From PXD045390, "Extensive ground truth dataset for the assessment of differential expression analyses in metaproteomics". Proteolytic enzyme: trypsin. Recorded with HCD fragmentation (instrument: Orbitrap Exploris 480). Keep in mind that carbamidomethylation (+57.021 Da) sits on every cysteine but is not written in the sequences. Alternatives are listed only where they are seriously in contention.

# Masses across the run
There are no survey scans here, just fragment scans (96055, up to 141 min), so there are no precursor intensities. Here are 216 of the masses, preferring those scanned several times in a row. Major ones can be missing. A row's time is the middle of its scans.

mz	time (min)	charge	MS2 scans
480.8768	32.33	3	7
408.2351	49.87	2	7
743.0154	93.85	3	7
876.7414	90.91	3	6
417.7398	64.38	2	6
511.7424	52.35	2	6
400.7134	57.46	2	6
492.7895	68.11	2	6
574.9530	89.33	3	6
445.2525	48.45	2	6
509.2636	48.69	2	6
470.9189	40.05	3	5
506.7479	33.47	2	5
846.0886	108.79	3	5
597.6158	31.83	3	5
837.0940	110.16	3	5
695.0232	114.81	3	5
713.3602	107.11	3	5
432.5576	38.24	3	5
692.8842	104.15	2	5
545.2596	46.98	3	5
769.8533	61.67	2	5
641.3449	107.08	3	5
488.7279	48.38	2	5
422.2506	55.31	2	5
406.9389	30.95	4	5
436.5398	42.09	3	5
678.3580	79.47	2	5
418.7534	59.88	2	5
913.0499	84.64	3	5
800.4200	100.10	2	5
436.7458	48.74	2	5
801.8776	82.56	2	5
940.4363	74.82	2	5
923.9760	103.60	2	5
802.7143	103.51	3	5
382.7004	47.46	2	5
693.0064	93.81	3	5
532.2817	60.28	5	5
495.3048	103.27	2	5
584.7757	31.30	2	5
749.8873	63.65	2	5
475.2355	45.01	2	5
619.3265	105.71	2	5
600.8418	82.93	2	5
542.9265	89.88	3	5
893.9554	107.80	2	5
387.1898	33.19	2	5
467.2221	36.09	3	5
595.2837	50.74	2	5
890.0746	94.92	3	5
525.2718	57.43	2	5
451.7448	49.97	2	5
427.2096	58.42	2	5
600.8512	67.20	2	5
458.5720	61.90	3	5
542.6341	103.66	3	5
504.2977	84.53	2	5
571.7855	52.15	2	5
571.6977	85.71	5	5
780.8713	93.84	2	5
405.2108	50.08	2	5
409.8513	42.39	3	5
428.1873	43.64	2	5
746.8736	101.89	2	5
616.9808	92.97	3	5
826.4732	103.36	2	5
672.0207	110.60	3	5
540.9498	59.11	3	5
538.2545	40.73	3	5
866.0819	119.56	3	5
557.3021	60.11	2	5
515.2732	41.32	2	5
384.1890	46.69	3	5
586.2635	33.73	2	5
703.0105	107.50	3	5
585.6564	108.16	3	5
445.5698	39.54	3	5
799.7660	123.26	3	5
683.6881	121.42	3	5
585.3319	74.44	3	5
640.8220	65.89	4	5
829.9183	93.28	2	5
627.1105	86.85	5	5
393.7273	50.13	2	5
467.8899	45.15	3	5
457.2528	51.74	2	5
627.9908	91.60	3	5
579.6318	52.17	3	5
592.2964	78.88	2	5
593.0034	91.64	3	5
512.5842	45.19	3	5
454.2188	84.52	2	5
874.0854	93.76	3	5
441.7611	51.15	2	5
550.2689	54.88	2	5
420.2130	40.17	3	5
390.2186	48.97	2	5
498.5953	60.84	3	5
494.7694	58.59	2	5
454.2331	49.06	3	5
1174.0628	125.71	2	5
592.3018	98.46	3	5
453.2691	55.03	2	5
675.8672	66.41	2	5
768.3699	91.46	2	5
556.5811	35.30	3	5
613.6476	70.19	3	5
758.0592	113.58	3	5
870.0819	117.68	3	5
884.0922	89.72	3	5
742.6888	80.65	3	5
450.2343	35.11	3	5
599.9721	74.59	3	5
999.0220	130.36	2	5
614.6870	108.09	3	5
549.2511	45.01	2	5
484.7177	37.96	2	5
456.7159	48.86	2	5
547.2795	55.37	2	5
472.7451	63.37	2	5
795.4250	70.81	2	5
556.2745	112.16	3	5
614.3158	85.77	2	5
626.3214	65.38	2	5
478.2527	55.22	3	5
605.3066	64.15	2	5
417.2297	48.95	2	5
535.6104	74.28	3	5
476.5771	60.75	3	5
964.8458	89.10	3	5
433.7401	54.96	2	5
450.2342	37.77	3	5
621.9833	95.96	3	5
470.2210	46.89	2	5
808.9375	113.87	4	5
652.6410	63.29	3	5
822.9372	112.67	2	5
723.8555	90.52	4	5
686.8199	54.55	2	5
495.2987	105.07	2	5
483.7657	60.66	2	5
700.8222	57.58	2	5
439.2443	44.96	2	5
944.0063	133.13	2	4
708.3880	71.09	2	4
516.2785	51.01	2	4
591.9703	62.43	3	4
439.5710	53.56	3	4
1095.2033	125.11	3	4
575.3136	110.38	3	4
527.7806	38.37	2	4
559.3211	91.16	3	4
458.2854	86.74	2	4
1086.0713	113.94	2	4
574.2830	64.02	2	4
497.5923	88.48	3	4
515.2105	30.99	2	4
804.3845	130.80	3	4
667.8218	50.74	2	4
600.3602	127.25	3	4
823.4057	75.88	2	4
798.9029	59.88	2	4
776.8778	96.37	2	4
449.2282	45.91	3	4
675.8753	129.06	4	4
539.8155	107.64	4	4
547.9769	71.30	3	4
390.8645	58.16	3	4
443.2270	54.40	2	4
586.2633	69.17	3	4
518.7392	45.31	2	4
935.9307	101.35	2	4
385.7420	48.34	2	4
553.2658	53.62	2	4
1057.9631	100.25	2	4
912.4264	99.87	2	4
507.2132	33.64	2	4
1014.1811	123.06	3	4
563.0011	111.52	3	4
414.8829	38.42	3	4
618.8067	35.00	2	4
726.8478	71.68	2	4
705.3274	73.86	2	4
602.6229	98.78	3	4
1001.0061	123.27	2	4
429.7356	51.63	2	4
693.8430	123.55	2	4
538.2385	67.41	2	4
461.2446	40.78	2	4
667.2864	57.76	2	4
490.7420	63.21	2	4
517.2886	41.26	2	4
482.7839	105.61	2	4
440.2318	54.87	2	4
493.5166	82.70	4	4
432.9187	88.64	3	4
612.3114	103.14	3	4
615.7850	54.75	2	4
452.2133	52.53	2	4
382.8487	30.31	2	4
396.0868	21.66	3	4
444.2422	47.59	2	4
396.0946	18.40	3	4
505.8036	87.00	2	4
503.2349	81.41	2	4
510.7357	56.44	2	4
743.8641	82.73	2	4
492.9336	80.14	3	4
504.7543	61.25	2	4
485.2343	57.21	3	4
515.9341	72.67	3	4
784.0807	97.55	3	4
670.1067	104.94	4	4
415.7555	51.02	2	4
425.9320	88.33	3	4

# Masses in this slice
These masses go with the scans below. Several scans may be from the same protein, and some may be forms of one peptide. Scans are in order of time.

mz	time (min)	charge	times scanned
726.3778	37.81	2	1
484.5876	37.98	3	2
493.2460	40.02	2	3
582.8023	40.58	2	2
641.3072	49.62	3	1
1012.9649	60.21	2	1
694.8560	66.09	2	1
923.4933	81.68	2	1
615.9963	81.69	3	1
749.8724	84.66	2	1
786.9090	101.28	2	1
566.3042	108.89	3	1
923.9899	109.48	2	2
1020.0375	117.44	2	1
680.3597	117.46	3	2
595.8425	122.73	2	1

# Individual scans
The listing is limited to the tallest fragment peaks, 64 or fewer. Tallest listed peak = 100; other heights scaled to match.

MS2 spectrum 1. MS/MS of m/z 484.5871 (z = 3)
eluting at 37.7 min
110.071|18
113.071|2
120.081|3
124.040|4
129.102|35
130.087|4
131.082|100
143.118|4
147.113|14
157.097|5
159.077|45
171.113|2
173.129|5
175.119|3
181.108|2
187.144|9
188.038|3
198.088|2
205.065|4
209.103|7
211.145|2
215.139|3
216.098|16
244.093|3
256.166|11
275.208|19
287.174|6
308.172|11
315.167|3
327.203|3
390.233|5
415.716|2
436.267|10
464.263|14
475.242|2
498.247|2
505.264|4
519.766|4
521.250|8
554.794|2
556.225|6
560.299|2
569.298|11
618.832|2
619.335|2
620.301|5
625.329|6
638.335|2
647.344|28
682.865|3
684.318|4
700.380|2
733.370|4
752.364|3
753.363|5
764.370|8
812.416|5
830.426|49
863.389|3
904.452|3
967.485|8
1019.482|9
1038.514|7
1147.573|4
Peak identities:
110.071 → Imm-H
129.102 → y1-H2O
130.087 → y1-NH3
131.082 → a2
143.118 → int VA-CO
147.113 → y1
157.097 → int GV
159.077 → b2
171.113 → int VA
181.108 → int AH-CO
198.088 → b3-H2O
209.103 → int AH
211.145 → int PL
216.098 → b3
256.166 → int GVV
275.208 → y2
287.174 → a4
308.172 → int VAH
315.167 → b4
327.203 → int AGVV
390.233 → y3
415.716 → y7^2
475.242 → y8-H2O^2
505.264 → y4
519.766 → y9^2
556.225 → int PLDDD
560.299 → y10-H2O^2
569.298 → y10^2
618.832 → y11^2
619.335 → y11^2 isotope
638.335 → y12-H2O^2
647.344 → y12^2
682.865 → y13^2
684.318 → int PLDDDK
733.370 → y6
812.416 → y7-H2O
830.426 → y7
967.485 → y8
1038.514 → y9
Best hit: SAGVVAHPLDDDKK (99%)

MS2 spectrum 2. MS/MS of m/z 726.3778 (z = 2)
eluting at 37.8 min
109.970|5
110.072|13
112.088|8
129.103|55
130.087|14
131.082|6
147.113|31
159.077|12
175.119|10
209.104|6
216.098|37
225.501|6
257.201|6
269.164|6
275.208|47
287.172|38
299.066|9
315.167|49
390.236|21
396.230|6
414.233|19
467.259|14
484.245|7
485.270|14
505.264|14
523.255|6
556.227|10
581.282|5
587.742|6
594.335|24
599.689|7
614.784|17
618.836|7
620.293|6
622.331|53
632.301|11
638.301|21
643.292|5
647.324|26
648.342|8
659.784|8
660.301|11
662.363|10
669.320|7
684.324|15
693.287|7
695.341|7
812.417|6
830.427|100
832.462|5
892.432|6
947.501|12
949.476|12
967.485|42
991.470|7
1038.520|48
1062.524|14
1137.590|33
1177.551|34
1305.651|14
The same neutral mass as scan 1, in a different charge state and at about the same time. Shared peaks include that scan's y1, y2, y3, y4, y7, y8, y9 and y11^2.
Peak identities:
110.072 → Imm-H
129.103 → y1-H2O
130.087 → y1-NH3
131.082 → a2
147.113 → y1
159.077 → b2
209.104 → int AH
216.098 → b3
275.208 → y2
287.172 → a4
315.167 → b4
390.236 → y3
396.230 → b5-H2O
414.233 → b5
467.259 → b6-H2O
484.245 → y8^2
485.270 → b6
505.264 → y4
556.227 → int PLDDD
594.335 → a7
618.836 → y11^2
620.293 → y5
622.331 → b7
684.324 → int PLDDDK
812.417 → y7-H2O
830.427 → y7
832.462 → b9
947.501 → b10
949.476 → y8-H2O
967.485 → y8
1038.520 → y9
1062.524 → b11
1137.590 → y10
1177.551 → b12
1305.651 → b13
Best hit: SAGVVAHPLDDDKK (99%)

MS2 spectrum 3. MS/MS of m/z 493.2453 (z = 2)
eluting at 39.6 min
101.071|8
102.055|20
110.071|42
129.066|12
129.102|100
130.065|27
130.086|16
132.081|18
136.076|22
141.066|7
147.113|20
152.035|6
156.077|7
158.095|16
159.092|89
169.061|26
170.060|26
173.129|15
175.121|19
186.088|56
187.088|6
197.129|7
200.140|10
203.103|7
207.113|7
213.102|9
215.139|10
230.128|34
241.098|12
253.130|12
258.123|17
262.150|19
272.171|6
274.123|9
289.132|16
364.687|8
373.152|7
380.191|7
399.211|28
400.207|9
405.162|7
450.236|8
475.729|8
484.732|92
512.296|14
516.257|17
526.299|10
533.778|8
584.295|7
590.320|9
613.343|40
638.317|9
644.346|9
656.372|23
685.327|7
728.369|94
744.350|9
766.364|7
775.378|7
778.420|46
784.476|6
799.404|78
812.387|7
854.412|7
Peak identities: -
Best hit: no confident match

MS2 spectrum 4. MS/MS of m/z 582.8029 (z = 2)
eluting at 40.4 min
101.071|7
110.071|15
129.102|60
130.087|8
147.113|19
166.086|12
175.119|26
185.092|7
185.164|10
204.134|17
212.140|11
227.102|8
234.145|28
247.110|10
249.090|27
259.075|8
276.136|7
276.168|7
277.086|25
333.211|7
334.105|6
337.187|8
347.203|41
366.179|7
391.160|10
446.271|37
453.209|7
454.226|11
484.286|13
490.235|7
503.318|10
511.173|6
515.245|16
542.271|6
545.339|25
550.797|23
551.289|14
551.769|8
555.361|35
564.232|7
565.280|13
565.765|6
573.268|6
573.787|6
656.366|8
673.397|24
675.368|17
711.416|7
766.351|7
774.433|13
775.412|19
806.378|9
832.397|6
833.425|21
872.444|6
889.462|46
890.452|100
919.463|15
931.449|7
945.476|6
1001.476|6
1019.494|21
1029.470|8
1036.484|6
Peak identities:
129.102 → y1-H2O
130.087 → y1-NH3
147.113 → y1
212.140 → b2-CH4SO
234.145 → y2
276.136 → b2
333.211 → y3
391.160 → b3
490.235 → b4
503.318 → y5
550.797 → precursor-CH4SO^2
573.787 → precursor-H2O^2
675.368 → y7
774.433 → y8
832.397 → b8
872.444 → y9-NH3
889.462 → y9
931.449 → b9
1001.476 → b10-NH3
Best hit: M[Oxidation]KDVGDGLVSK (99%)
Apparently also in the isolation window: M[Oxidation]EGCQVVATR (2+, m/z 583.77): y1 175.119, y2 276.168, b2 277.086, b3 334.105, y3 347.203, y4 446.271, y5 545.339, y6 673.397, y7 833.425, y8 890.452, y9 1019.494

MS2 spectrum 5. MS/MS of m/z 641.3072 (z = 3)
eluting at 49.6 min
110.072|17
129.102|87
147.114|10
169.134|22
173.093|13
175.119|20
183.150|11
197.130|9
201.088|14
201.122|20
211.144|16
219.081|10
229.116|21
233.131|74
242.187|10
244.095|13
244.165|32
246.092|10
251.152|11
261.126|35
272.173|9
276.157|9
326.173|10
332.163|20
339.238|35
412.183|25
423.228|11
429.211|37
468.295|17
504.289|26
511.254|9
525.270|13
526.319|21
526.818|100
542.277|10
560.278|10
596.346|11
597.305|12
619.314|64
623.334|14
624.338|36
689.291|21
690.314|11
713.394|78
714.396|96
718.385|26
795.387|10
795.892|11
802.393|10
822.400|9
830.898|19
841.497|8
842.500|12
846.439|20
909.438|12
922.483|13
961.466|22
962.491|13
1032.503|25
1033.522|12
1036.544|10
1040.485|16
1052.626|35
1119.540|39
Peak identities: -
Best hit: no confident match
Part of the spectrum fits: M[Oxidation]LAENNLSADQVDGSGKR (3+, m/z 640.97): y1 175.119, b2 261.126, b3 332.163, y5 504.289, y6 619.314, b6 689.291, y7 718.385, y8 846.439, y9 961.466, y10 1032.503, y11 1119.540

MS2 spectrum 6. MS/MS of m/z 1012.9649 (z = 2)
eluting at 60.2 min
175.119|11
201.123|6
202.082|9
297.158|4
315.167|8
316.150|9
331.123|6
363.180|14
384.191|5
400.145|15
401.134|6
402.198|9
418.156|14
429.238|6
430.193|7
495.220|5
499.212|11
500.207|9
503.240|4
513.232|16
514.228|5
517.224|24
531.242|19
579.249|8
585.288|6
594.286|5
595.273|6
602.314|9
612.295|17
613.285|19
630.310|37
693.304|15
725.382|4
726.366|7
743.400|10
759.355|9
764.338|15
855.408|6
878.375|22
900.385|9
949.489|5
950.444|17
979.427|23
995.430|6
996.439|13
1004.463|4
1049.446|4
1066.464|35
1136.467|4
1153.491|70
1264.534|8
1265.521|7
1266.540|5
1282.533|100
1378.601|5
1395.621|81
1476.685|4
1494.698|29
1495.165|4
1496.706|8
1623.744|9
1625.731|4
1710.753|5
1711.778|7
Peak identities:
175.119 → y1
201.123 → b2
202.082 → int SN
297.158 → b3-H2O
315.167 → b3
316.150 → int SEV
331.123 → int NSE
363.180 → y3
384.191 → b4-H2O
402.198 → b4
418.156 → int SNSE
429.238 → int SEVI
430.193 → int NSEV
513.232 → b5-H2O
531.242 → b5
579.249 → y5
602.314 → a6
612.295 → b6-H2O
613.285 → b6-NH3
630.310 → b6
693.304 → y6
725.382 → b7-H2O
726.366 → b7-NH3
743.400 → b7
764.338 → y7
855.408 → b8-NH3
878.375 → y8
979.427 → y9
1004.463 → precursor-NH3^2
1049.446 → y10-NH3
1066.464 → y10
1136.467 → y11-NH3
1153.491 → y11
1264.534 → y12-H2O
1265.521 → y12-NH3
1282.533 → y12
1378.601 → y13-NH3
1395.621 → y13
1476.685 → y14-H2O
1494.698 → y14
1623.744 → y15
1710.753 → y16
Best hit: ISNSEVIESSTNANSEGMR (99%)

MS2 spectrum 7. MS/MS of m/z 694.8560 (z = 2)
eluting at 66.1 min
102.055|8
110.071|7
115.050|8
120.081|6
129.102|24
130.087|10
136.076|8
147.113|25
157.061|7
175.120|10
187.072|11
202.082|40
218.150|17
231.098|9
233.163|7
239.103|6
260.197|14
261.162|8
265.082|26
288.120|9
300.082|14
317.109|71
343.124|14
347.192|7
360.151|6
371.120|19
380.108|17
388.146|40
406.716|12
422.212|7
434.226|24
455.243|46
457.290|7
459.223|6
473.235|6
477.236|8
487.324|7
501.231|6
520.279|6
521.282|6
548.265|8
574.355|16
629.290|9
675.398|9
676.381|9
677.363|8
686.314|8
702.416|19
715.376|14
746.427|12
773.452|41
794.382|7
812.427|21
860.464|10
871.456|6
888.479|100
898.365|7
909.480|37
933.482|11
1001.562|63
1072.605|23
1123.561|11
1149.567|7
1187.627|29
Peak identities:
129.102 → y1-H2O
130.087 → y1-NH3
147.113 → y1
187.072 → int DA
202.082 → b2
260.197 → y2
300.082 → b3-NH3
317.109 → b3
360.151 → a4
371.120 → b4-NH3
388.146 → b4
473.235 → a5
487.324 → y4
501.231 → b5
574.355 → y5
702.416 → y6
773.452 → y7
871.456 → y8-NH3
888.479 → y8
1001.562 → y9
1072.605 → y10
1187.627 → y11
Best hit: SNDALDAQSNIIK (99%)

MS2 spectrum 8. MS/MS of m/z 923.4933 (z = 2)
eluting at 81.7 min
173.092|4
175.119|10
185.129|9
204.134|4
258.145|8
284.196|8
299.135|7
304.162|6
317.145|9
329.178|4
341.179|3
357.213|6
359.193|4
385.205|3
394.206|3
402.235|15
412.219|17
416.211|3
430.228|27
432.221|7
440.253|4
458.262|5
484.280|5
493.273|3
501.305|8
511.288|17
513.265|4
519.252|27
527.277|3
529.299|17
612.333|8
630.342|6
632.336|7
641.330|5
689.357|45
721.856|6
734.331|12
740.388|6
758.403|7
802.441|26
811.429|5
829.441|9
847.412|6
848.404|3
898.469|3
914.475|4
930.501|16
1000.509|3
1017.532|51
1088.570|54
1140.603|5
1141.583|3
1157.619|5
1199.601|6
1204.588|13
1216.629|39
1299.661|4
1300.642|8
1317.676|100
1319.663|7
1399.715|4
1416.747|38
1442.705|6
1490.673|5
Peak identities:
173.092 → b2
175.119 → y1
258.145 → int SGL
284.196 → int LGL
299.135 → b4-H2O
304.162 → y2
317.145 → b4
357.213 → int SGLV
359.193 → int TSGL
402.235 → a5
412.219 → b5-H2O
430.228 → b5
432.221 → y3
501.305 → a6
511.288 → b6-H2O
519.252 → y4
529.299 → b6
612.333 → b7-H2O
630.342 → b7
632.336 → y5
689.357 → y6
740.388 → b8-H2O
758.403 → b8
802.441 → y7
811.429 → b9-H2O
829.441 → b9
898.469 → b10-H2O
914.475 → precursor-H2O^2
930.501 → y8
1000.509 → y9-NH3
1017.532 → y9
1088.570 → y10
1157.619 → b12
1199.601 → y11-NH3
1216.629 → y11
1299.661 → y12-H2O
1300.642 → y12-NH3
1317.676 → y12
1399.715 → y13-NH3
1416.747 → y13
Best hit: ATSGLVTQASQLGLSQER (90%)

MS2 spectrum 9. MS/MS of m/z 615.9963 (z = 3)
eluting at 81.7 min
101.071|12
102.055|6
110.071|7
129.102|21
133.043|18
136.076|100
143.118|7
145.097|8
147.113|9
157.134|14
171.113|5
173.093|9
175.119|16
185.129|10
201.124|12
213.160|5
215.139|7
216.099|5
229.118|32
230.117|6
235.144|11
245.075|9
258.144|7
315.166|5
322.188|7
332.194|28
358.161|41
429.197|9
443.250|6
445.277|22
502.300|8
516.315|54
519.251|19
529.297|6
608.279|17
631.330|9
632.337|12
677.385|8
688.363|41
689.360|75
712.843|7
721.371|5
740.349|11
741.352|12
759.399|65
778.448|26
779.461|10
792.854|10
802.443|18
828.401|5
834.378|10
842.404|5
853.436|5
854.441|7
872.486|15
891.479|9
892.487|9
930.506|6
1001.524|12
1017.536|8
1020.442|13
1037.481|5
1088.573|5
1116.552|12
The same neutral mass as scan 8, at another charge and at about the same time. Shared peaks include that scan's y1, y4, y5, y6, y7, y8, y9 and y10.
Peak identities:
101.071 → Imm-Q
102.055 → Imm-E
145.097 → a2
173.093 → b2
175.119 → y1
519.251 → y4
529.297 → b6
632.337 → y5
689.360 → y6
802.443 → y7
930.506 → y8
1017.536 → y9
1088.573 → y10
Best hit: ATSGLVTQASQLGLSQER (99%)
Apparently also in the isolation window: AIHDNGPEGEKLYCVYVAIGQK (4+, m/z 616.06): y1 147.113, b2 185.129, b3 322.188, y3 332.194, y4 445.277, y5 516.315, b6 608.279, y7 778.448, b8 834.378, b10 1020.442

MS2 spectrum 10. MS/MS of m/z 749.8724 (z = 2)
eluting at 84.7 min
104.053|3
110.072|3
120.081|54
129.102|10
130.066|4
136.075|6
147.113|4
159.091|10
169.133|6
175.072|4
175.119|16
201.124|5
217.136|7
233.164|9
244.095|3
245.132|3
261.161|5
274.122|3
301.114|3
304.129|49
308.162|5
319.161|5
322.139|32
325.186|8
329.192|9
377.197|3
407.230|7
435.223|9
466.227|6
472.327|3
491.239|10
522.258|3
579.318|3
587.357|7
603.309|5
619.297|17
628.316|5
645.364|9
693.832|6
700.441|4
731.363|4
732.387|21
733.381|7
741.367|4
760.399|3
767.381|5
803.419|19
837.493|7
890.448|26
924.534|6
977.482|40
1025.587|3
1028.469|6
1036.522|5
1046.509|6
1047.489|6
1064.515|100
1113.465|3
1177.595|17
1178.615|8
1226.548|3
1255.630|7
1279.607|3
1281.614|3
Peak identities:
104.053 → Imm-M
120.081 → Imm-F
175.072 → b2
175.119 → y1
201.124 → int IS
233.164 → int FI-CO
261.161 → int FI
304.129 → b3-H2O
322.139 → b3
377.197 → y3
407.230 → a4
435.223 → b4
491.239 → y4
522.258 → b5
619.297 → y5
732.387 → y6
803.419 → y7
890.448 → y8
977.482 → y9
1046.509 → y10-H2O
1047.489 → y10-NH3
1064.515 → y10
1177.595 → y11
Best hit: SSFISSSAIQNAMR (99%)

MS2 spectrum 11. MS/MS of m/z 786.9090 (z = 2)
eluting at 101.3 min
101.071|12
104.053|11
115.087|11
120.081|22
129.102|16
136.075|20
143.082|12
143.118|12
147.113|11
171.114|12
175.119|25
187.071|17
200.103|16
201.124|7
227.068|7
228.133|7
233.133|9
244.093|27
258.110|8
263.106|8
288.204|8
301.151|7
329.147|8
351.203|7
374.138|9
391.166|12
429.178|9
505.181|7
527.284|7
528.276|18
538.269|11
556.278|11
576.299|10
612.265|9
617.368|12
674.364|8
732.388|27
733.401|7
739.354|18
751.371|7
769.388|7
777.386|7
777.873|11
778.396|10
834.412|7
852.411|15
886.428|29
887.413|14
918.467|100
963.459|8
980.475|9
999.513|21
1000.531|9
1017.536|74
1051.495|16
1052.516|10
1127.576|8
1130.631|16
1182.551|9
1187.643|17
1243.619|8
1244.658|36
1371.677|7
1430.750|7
Peak identities:
115.087 → a2
143.082 → b2
143.118 → int GL-CO
171.114 → int GL
175.119 → y1
187.071 → int GE
200.103 → b3
201.124 → int TV
228.133 → int GGL
244.093 → int GEG
258.110 → int AGE
288.204 → y2
301.151 → a4
329.147 → b4
528.276 → a7
538.269 → b7-H2O
556.278 → b7
617.368 → y5
732.388 → y6
778.396 → precursor-NH3^2
918.467 → y7
999.513 → y8-H2O
1017.536 → y8
1130.631 → y9
1187.643 → y10
1244.658 → y11
1430.750 → y13
Best hit: AAGEGGLVWDETVLR (99%)

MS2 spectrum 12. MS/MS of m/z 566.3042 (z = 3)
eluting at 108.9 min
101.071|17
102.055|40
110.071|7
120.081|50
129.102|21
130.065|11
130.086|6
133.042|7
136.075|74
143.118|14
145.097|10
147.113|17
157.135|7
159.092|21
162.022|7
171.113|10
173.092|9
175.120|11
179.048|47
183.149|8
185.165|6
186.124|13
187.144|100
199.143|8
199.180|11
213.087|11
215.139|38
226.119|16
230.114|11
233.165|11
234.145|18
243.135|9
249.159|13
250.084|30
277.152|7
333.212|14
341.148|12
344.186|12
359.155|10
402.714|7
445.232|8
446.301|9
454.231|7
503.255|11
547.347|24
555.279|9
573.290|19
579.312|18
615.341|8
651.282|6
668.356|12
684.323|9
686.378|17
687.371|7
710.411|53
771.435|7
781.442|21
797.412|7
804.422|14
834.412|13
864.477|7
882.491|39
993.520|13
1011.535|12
Peak identities:
101.071 → Imm-Q
102.055 → Imm-E
129.102 → y1-H2O
130.086 → y1-NH3
136.075 → Imm-Y
145.097 → int TA-CO
147.113 → y1
173.092 → int TA
187.144 → a2
215.139 → b2
230.114 → int TQ
234.145 → y2
243.135 → int LE
333.212 → y3
341.148 → int ETQ-H2O
344.186 → b3
359.155 → int ETQ
445.232 → b4
446.301 → y4
547.347 → y5
555.279 → b5-H2O
573.290 → b5
668.356 → b6-H2O
686.378 → b6
710.411 → y6
781.442 → y7
797.412 → b7-H2O
864.477 → y8-H2O
882.491 → y8
993.520 → y9-H2O
1011.535 → y9
Best hit: TLETQLETAYTIVSK (99%)

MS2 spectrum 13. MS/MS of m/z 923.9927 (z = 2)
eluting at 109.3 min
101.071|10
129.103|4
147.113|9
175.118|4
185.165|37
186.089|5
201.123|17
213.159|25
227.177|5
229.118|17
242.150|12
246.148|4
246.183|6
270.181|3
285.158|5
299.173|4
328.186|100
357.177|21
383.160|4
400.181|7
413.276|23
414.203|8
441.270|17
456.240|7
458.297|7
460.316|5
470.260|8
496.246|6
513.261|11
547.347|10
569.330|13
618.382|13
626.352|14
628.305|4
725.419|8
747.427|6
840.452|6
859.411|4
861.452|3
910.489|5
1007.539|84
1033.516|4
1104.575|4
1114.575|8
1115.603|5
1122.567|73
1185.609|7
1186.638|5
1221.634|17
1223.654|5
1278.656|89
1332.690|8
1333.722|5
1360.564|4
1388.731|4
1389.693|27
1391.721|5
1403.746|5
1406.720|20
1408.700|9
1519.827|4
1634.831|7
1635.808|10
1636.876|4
Peak identities:
101.071 → Imm-Q
129.103 → y1-H2O
147.113 → y1
185.165 → a2
186.089 → int QG
201.123 → int DL-CO
213.159 → b2
229.118 → int DL
242.150 → int LQ
246.183 → y2
285.158 → int QGV
299.173 → int LQG
328.186 → b3
357.177 → int DLQ
400.181 → int QGVD
413.276 → a4
441.270 → b4
460.316 → y4
547.347 → y5
569.330 → b5
618.382 → y6
626.352 → b6
725.419 → b7
747.427 → y7
840.452 → b8
910.489 → y8
1007.539 → y9
1122.567 → y10
1221.634 → y11
1278.656 → y12
1389.693 → y13-NH3
1406.720 → y13
1634.831 → y15
Best hit: LVDLQGVDPYEASTLVK (99%)

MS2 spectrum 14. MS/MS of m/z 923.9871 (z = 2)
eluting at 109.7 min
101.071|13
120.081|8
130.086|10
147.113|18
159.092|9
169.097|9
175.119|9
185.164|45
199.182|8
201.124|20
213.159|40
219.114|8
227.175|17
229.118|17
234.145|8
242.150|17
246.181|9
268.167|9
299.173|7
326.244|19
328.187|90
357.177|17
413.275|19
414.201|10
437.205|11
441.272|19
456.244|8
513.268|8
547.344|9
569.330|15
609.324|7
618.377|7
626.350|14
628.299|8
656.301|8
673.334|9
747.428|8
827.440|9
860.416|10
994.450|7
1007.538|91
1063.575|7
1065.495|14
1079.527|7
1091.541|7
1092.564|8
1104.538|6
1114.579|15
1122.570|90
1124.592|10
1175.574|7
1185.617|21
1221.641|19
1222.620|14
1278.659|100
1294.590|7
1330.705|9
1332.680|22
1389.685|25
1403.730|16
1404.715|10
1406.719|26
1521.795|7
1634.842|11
The same precursor as scan 13 and at about the same time. Shared peaks include scan 13's y6, y7, y9, y10, y11, y12, y13 and y15.
Peak identities:
101.071 → Imm-Q
130.086 → y1-NH3
147.113 → y1
185.164 → a2
201.124 → int DL-CO
213.159 → b2
229.118 → int DL
242.150 → int LQ
246.181 → y2
299.173 → int LQG
328.187 → b3
357.177 → int DLQ
413.275 → a4
414.201 → int DLQG
441.272 → b4
456.244 → int VDLQ
547.344 → y5
569.330 → b5
609.324 → b6-NH3
618.377 → y6
626.350 → b6
747.428 → y7
1007.538 → y9
1122.570 → y10
1221.641 → y11
1278.659 → y12
1389.685 → y13-NH3
1406.719 → y13
1634.842 → y15
Best hit: LVDLQGVDPYEASTLVK (90%)
Apparently also in the isolation window: WGTVAFASSLDQAGPIAR (2+, m/z 923.98): y1 175.119, y8 827.440, y11 1114.579, y12 1185.617, y14 1403.730

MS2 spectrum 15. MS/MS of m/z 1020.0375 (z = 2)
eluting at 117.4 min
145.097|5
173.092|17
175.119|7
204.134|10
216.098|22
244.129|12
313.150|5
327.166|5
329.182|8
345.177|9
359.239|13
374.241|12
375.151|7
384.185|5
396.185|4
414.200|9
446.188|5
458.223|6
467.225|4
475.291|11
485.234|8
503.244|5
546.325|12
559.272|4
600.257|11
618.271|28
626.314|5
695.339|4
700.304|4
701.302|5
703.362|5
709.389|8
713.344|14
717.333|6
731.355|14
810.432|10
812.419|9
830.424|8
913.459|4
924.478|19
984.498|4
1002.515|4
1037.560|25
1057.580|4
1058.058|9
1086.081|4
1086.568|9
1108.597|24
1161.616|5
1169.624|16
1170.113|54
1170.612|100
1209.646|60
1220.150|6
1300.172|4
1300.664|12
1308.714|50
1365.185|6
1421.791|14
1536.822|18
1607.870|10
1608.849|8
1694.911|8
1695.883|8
Peak identities:
145.097 → a2
173.092 → b2
204.134 → y2
216.098 → int NT
244.129 → b3
327.166 → b4-H2O
329.182 → int LNT
345.177 → b4
374.241 → y4
375.151 → int TSAD
414.200 → b5-H2O
475.291 → y5
485.234 → b6-H2O
503.244 → b6
546.325 → y6
600.257 → b7-H2O
618.271 → b7
703.362 → a8
709.389 → y7
713.344 → b8-H2O
731.355 → b8
810.432 → y8
812.419 → b9-H2O
830.424 → b9
913.459 → b10-H2O
924.478 → y9
984.498 → b11-H2O
1002.515 → b11
1037.560 → y10
1108.597 → y11
1209.646 → y12
1308.714 → y13
1421.791 → y14
1536.822 → y15
1607.870 → y16
1694.911 → y17
Best hit: TAATSADIVTALNTYATGLGK (99%)

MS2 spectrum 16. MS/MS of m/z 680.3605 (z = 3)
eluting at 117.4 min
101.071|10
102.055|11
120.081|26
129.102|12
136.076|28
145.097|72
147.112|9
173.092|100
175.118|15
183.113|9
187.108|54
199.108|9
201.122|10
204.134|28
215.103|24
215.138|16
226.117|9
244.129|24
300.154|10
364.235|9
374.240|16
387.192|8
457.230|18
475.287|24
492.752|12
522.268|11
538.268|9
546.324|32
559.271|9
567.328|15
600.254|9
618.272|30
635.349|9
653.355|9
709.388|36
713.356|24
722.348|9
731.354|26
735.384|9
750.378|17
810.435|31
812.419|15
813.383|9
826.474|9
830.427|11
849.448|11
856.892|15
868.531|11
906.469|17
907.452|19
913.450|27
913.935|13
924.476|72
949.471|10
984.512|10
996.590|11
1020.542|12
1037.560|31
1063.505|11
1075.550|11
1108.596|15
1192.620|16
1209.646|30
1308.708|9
The same neutral mass as scan 15, at another charge and at about the same time. Recurring here: that scan's y6, y7, y8, y9, y10, y11, y12 and y13.
Peak identities:
129.102 → y1-H2O
136.076 → Imm-Y
145.097 → a2
147.112 → y1
173.092 → b2
183.113 → int VT-H2O
187.108 → y2-NH3
201.122 → int VT
204.134 → y2
226.117 → b3-H2O
244.129 → b3
300.154 → int ADI
374.240 → y4
475.287 → y5
546.324 → y6
618.272 → b7
709.388 → y7
731.354 → b8
810.435 → y8
812.419 → b9-H2O
830.427 → b9
906.469 → y9-H2O
907.452 → y9-NH3
924.476 → y9
1020.542 → y10-NH3
1037.560 → y10
1108.596 → y11
1192.620 → y12-NH3
1209.646 → y12
1308.708 → y13
Best hit: TAATSADIVTALNTYATGLGK (99%)

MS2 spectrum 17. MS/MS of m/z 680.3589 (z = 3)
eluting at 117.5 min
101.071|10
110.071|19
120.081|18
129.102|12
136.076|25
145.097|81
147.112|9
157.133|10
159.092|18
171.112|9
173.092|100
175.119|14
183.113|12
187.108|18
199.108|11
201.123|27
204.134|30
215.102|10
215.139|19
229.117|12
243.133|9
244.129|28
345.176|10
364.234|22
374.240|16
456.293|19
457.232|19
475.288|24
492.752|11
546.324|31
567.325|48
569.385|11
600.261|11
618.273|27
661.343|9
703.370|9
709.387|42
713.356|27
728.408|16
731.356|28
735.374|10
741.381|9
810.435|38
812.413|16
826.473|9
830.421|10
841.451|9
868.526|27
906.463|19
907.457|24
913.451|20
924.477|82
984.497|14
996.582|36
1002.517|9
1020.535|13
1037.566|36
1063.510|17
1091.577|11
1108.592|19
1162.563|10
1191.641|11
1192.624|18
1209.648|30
Same precursor as scan 16 and at about the same time. Recurring here: that scan's y5, y6, y7, y8, y9, y10, y11 and y12.
Peak identities:
129.102 → y1-H2O
136.076 → Imm-Y
145.097 → a2
147.112 → y1
171.112 → int GL
173.092 → b2
183.113 → int VT-H2O
187.108 → y2-NH3
201.123 → int VT
204.134 → y2
229.117 → int DI
244.129 → b3
345.176 → b4
374.240 → y4
475.288 → y5
546.324 → y6
600.261 → b7-H2O
618.273 → b7
709.387 → y7
731.356 → b8
810.435 → y8
812.413 → b9-H2O
830.421 → b9
906.463 → y9-H2O
907.457 → y9-NH3
924.477 → y9
984.497 → b11-H2O
1002.517 → b11
1020.535 → y10-NH3
1037.566 → y10
1091.577 → y11-NH3
1108.592 → y11
1191.641 → y12-H2O
1192.624 → y12-NH3
1209.648 → y12
Best hit: TAATSADIVTALNTYATGLGK (99%)

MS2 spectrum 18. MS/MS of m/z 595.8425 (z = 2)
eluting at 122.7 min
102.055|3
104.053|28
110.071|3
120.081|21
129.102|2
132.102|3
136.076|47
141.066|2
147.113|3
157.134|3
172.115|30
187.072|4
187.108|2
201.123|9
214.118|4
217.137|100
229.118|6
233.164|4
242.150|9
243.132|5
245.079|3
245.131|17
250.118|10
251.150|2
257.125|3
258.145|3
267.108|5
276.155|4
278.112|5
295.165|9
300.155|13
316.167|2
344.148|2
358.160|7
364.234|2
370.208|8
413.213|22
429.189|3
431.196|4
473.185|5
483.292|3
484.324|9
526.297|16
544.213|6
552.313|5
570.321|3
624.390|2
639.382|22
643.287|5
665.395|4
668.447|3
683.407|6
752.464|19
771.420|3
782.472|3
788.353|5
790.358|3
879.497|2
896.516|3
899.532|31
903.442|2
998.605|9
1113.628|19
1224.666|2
Peak identities:
132.102 → y1
136.076 → Imm-Y
242.150 → b2
295.165 → y2
370.208 → b3
483.292 → b4
552.313 → b5-H2O
570.321 → b5
665.395 → b6-H2O
683.407 → b6
782.472 → b7
879.497 → b8-NH3
896.516 → b8
Best hit: IQQLSLVNYL (99%)
Apparently also in the isolation window: MIADLEDVFILLHEK (3+, m/z 595.99): y1 147.113, b2 245.131, y2 276.155, b3 316.167, y3 413.213, b4 431.196, y4 526.297, y5 639.382, y6 752.464, b7 788.353, y7 899.532, y8 998.605, y9 1113.628

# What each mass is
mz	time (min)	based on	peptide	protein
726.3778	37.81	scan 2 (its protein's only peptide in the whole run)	SAGVVAHPLDDDKK	atpI (rests on one peptide)
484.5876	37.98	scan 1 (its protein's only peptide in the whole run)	SAGVVAHPLDDDKK	atpI (rests on one peptide)
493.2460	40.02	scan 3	unknown	-
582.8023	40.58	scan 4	M[Oxidation]KDVGDGLVSK	flgL1
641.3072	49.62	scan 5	unknown	-
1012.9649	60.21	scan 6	ISNSEVIESSTNANSEGMR	flgL1
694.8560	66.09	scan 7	SNDALDAQSNIIK	flgL1
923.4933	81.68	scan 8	ATSGLVTQASQLGLSQER	flgL1
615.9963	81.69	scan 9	ATSGLVTQASQLGLSQER	flgL1
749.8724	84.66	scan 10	SSFISSSAIQNAMR	flgL1
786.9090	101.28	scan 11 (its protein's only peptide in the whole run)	AAGEGGLVWDETVLR	Exported cytochrome c (Q1MEU1) (rests on one peptide)
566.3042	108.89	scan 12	TLETQLETAYTIVSK	flgL1
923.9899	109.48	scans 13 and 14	LVDLQGVDPYEASTLVK	flgL1
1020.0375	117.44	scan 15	TAATSADIVTALNTYATGLGK	flgL1
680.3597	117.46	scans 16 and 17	TAATSADIVTALNTYATGLGK	flgL1
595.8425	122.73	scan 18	IQQLSLVNYL	flgL1

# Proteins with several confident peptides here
- Scans 4, 6, 7, 8, 9, 10, 12, 13, 14, 15, 16, 17 and 18: 9 peptides of Flagellin (flgL1, Q1MLC9, Rhizobium johnstonii). These scans cover residues 3-16, 86-96, 151-171, 217-235, 271-288, 292-304 and 307-348 of its 348 residues.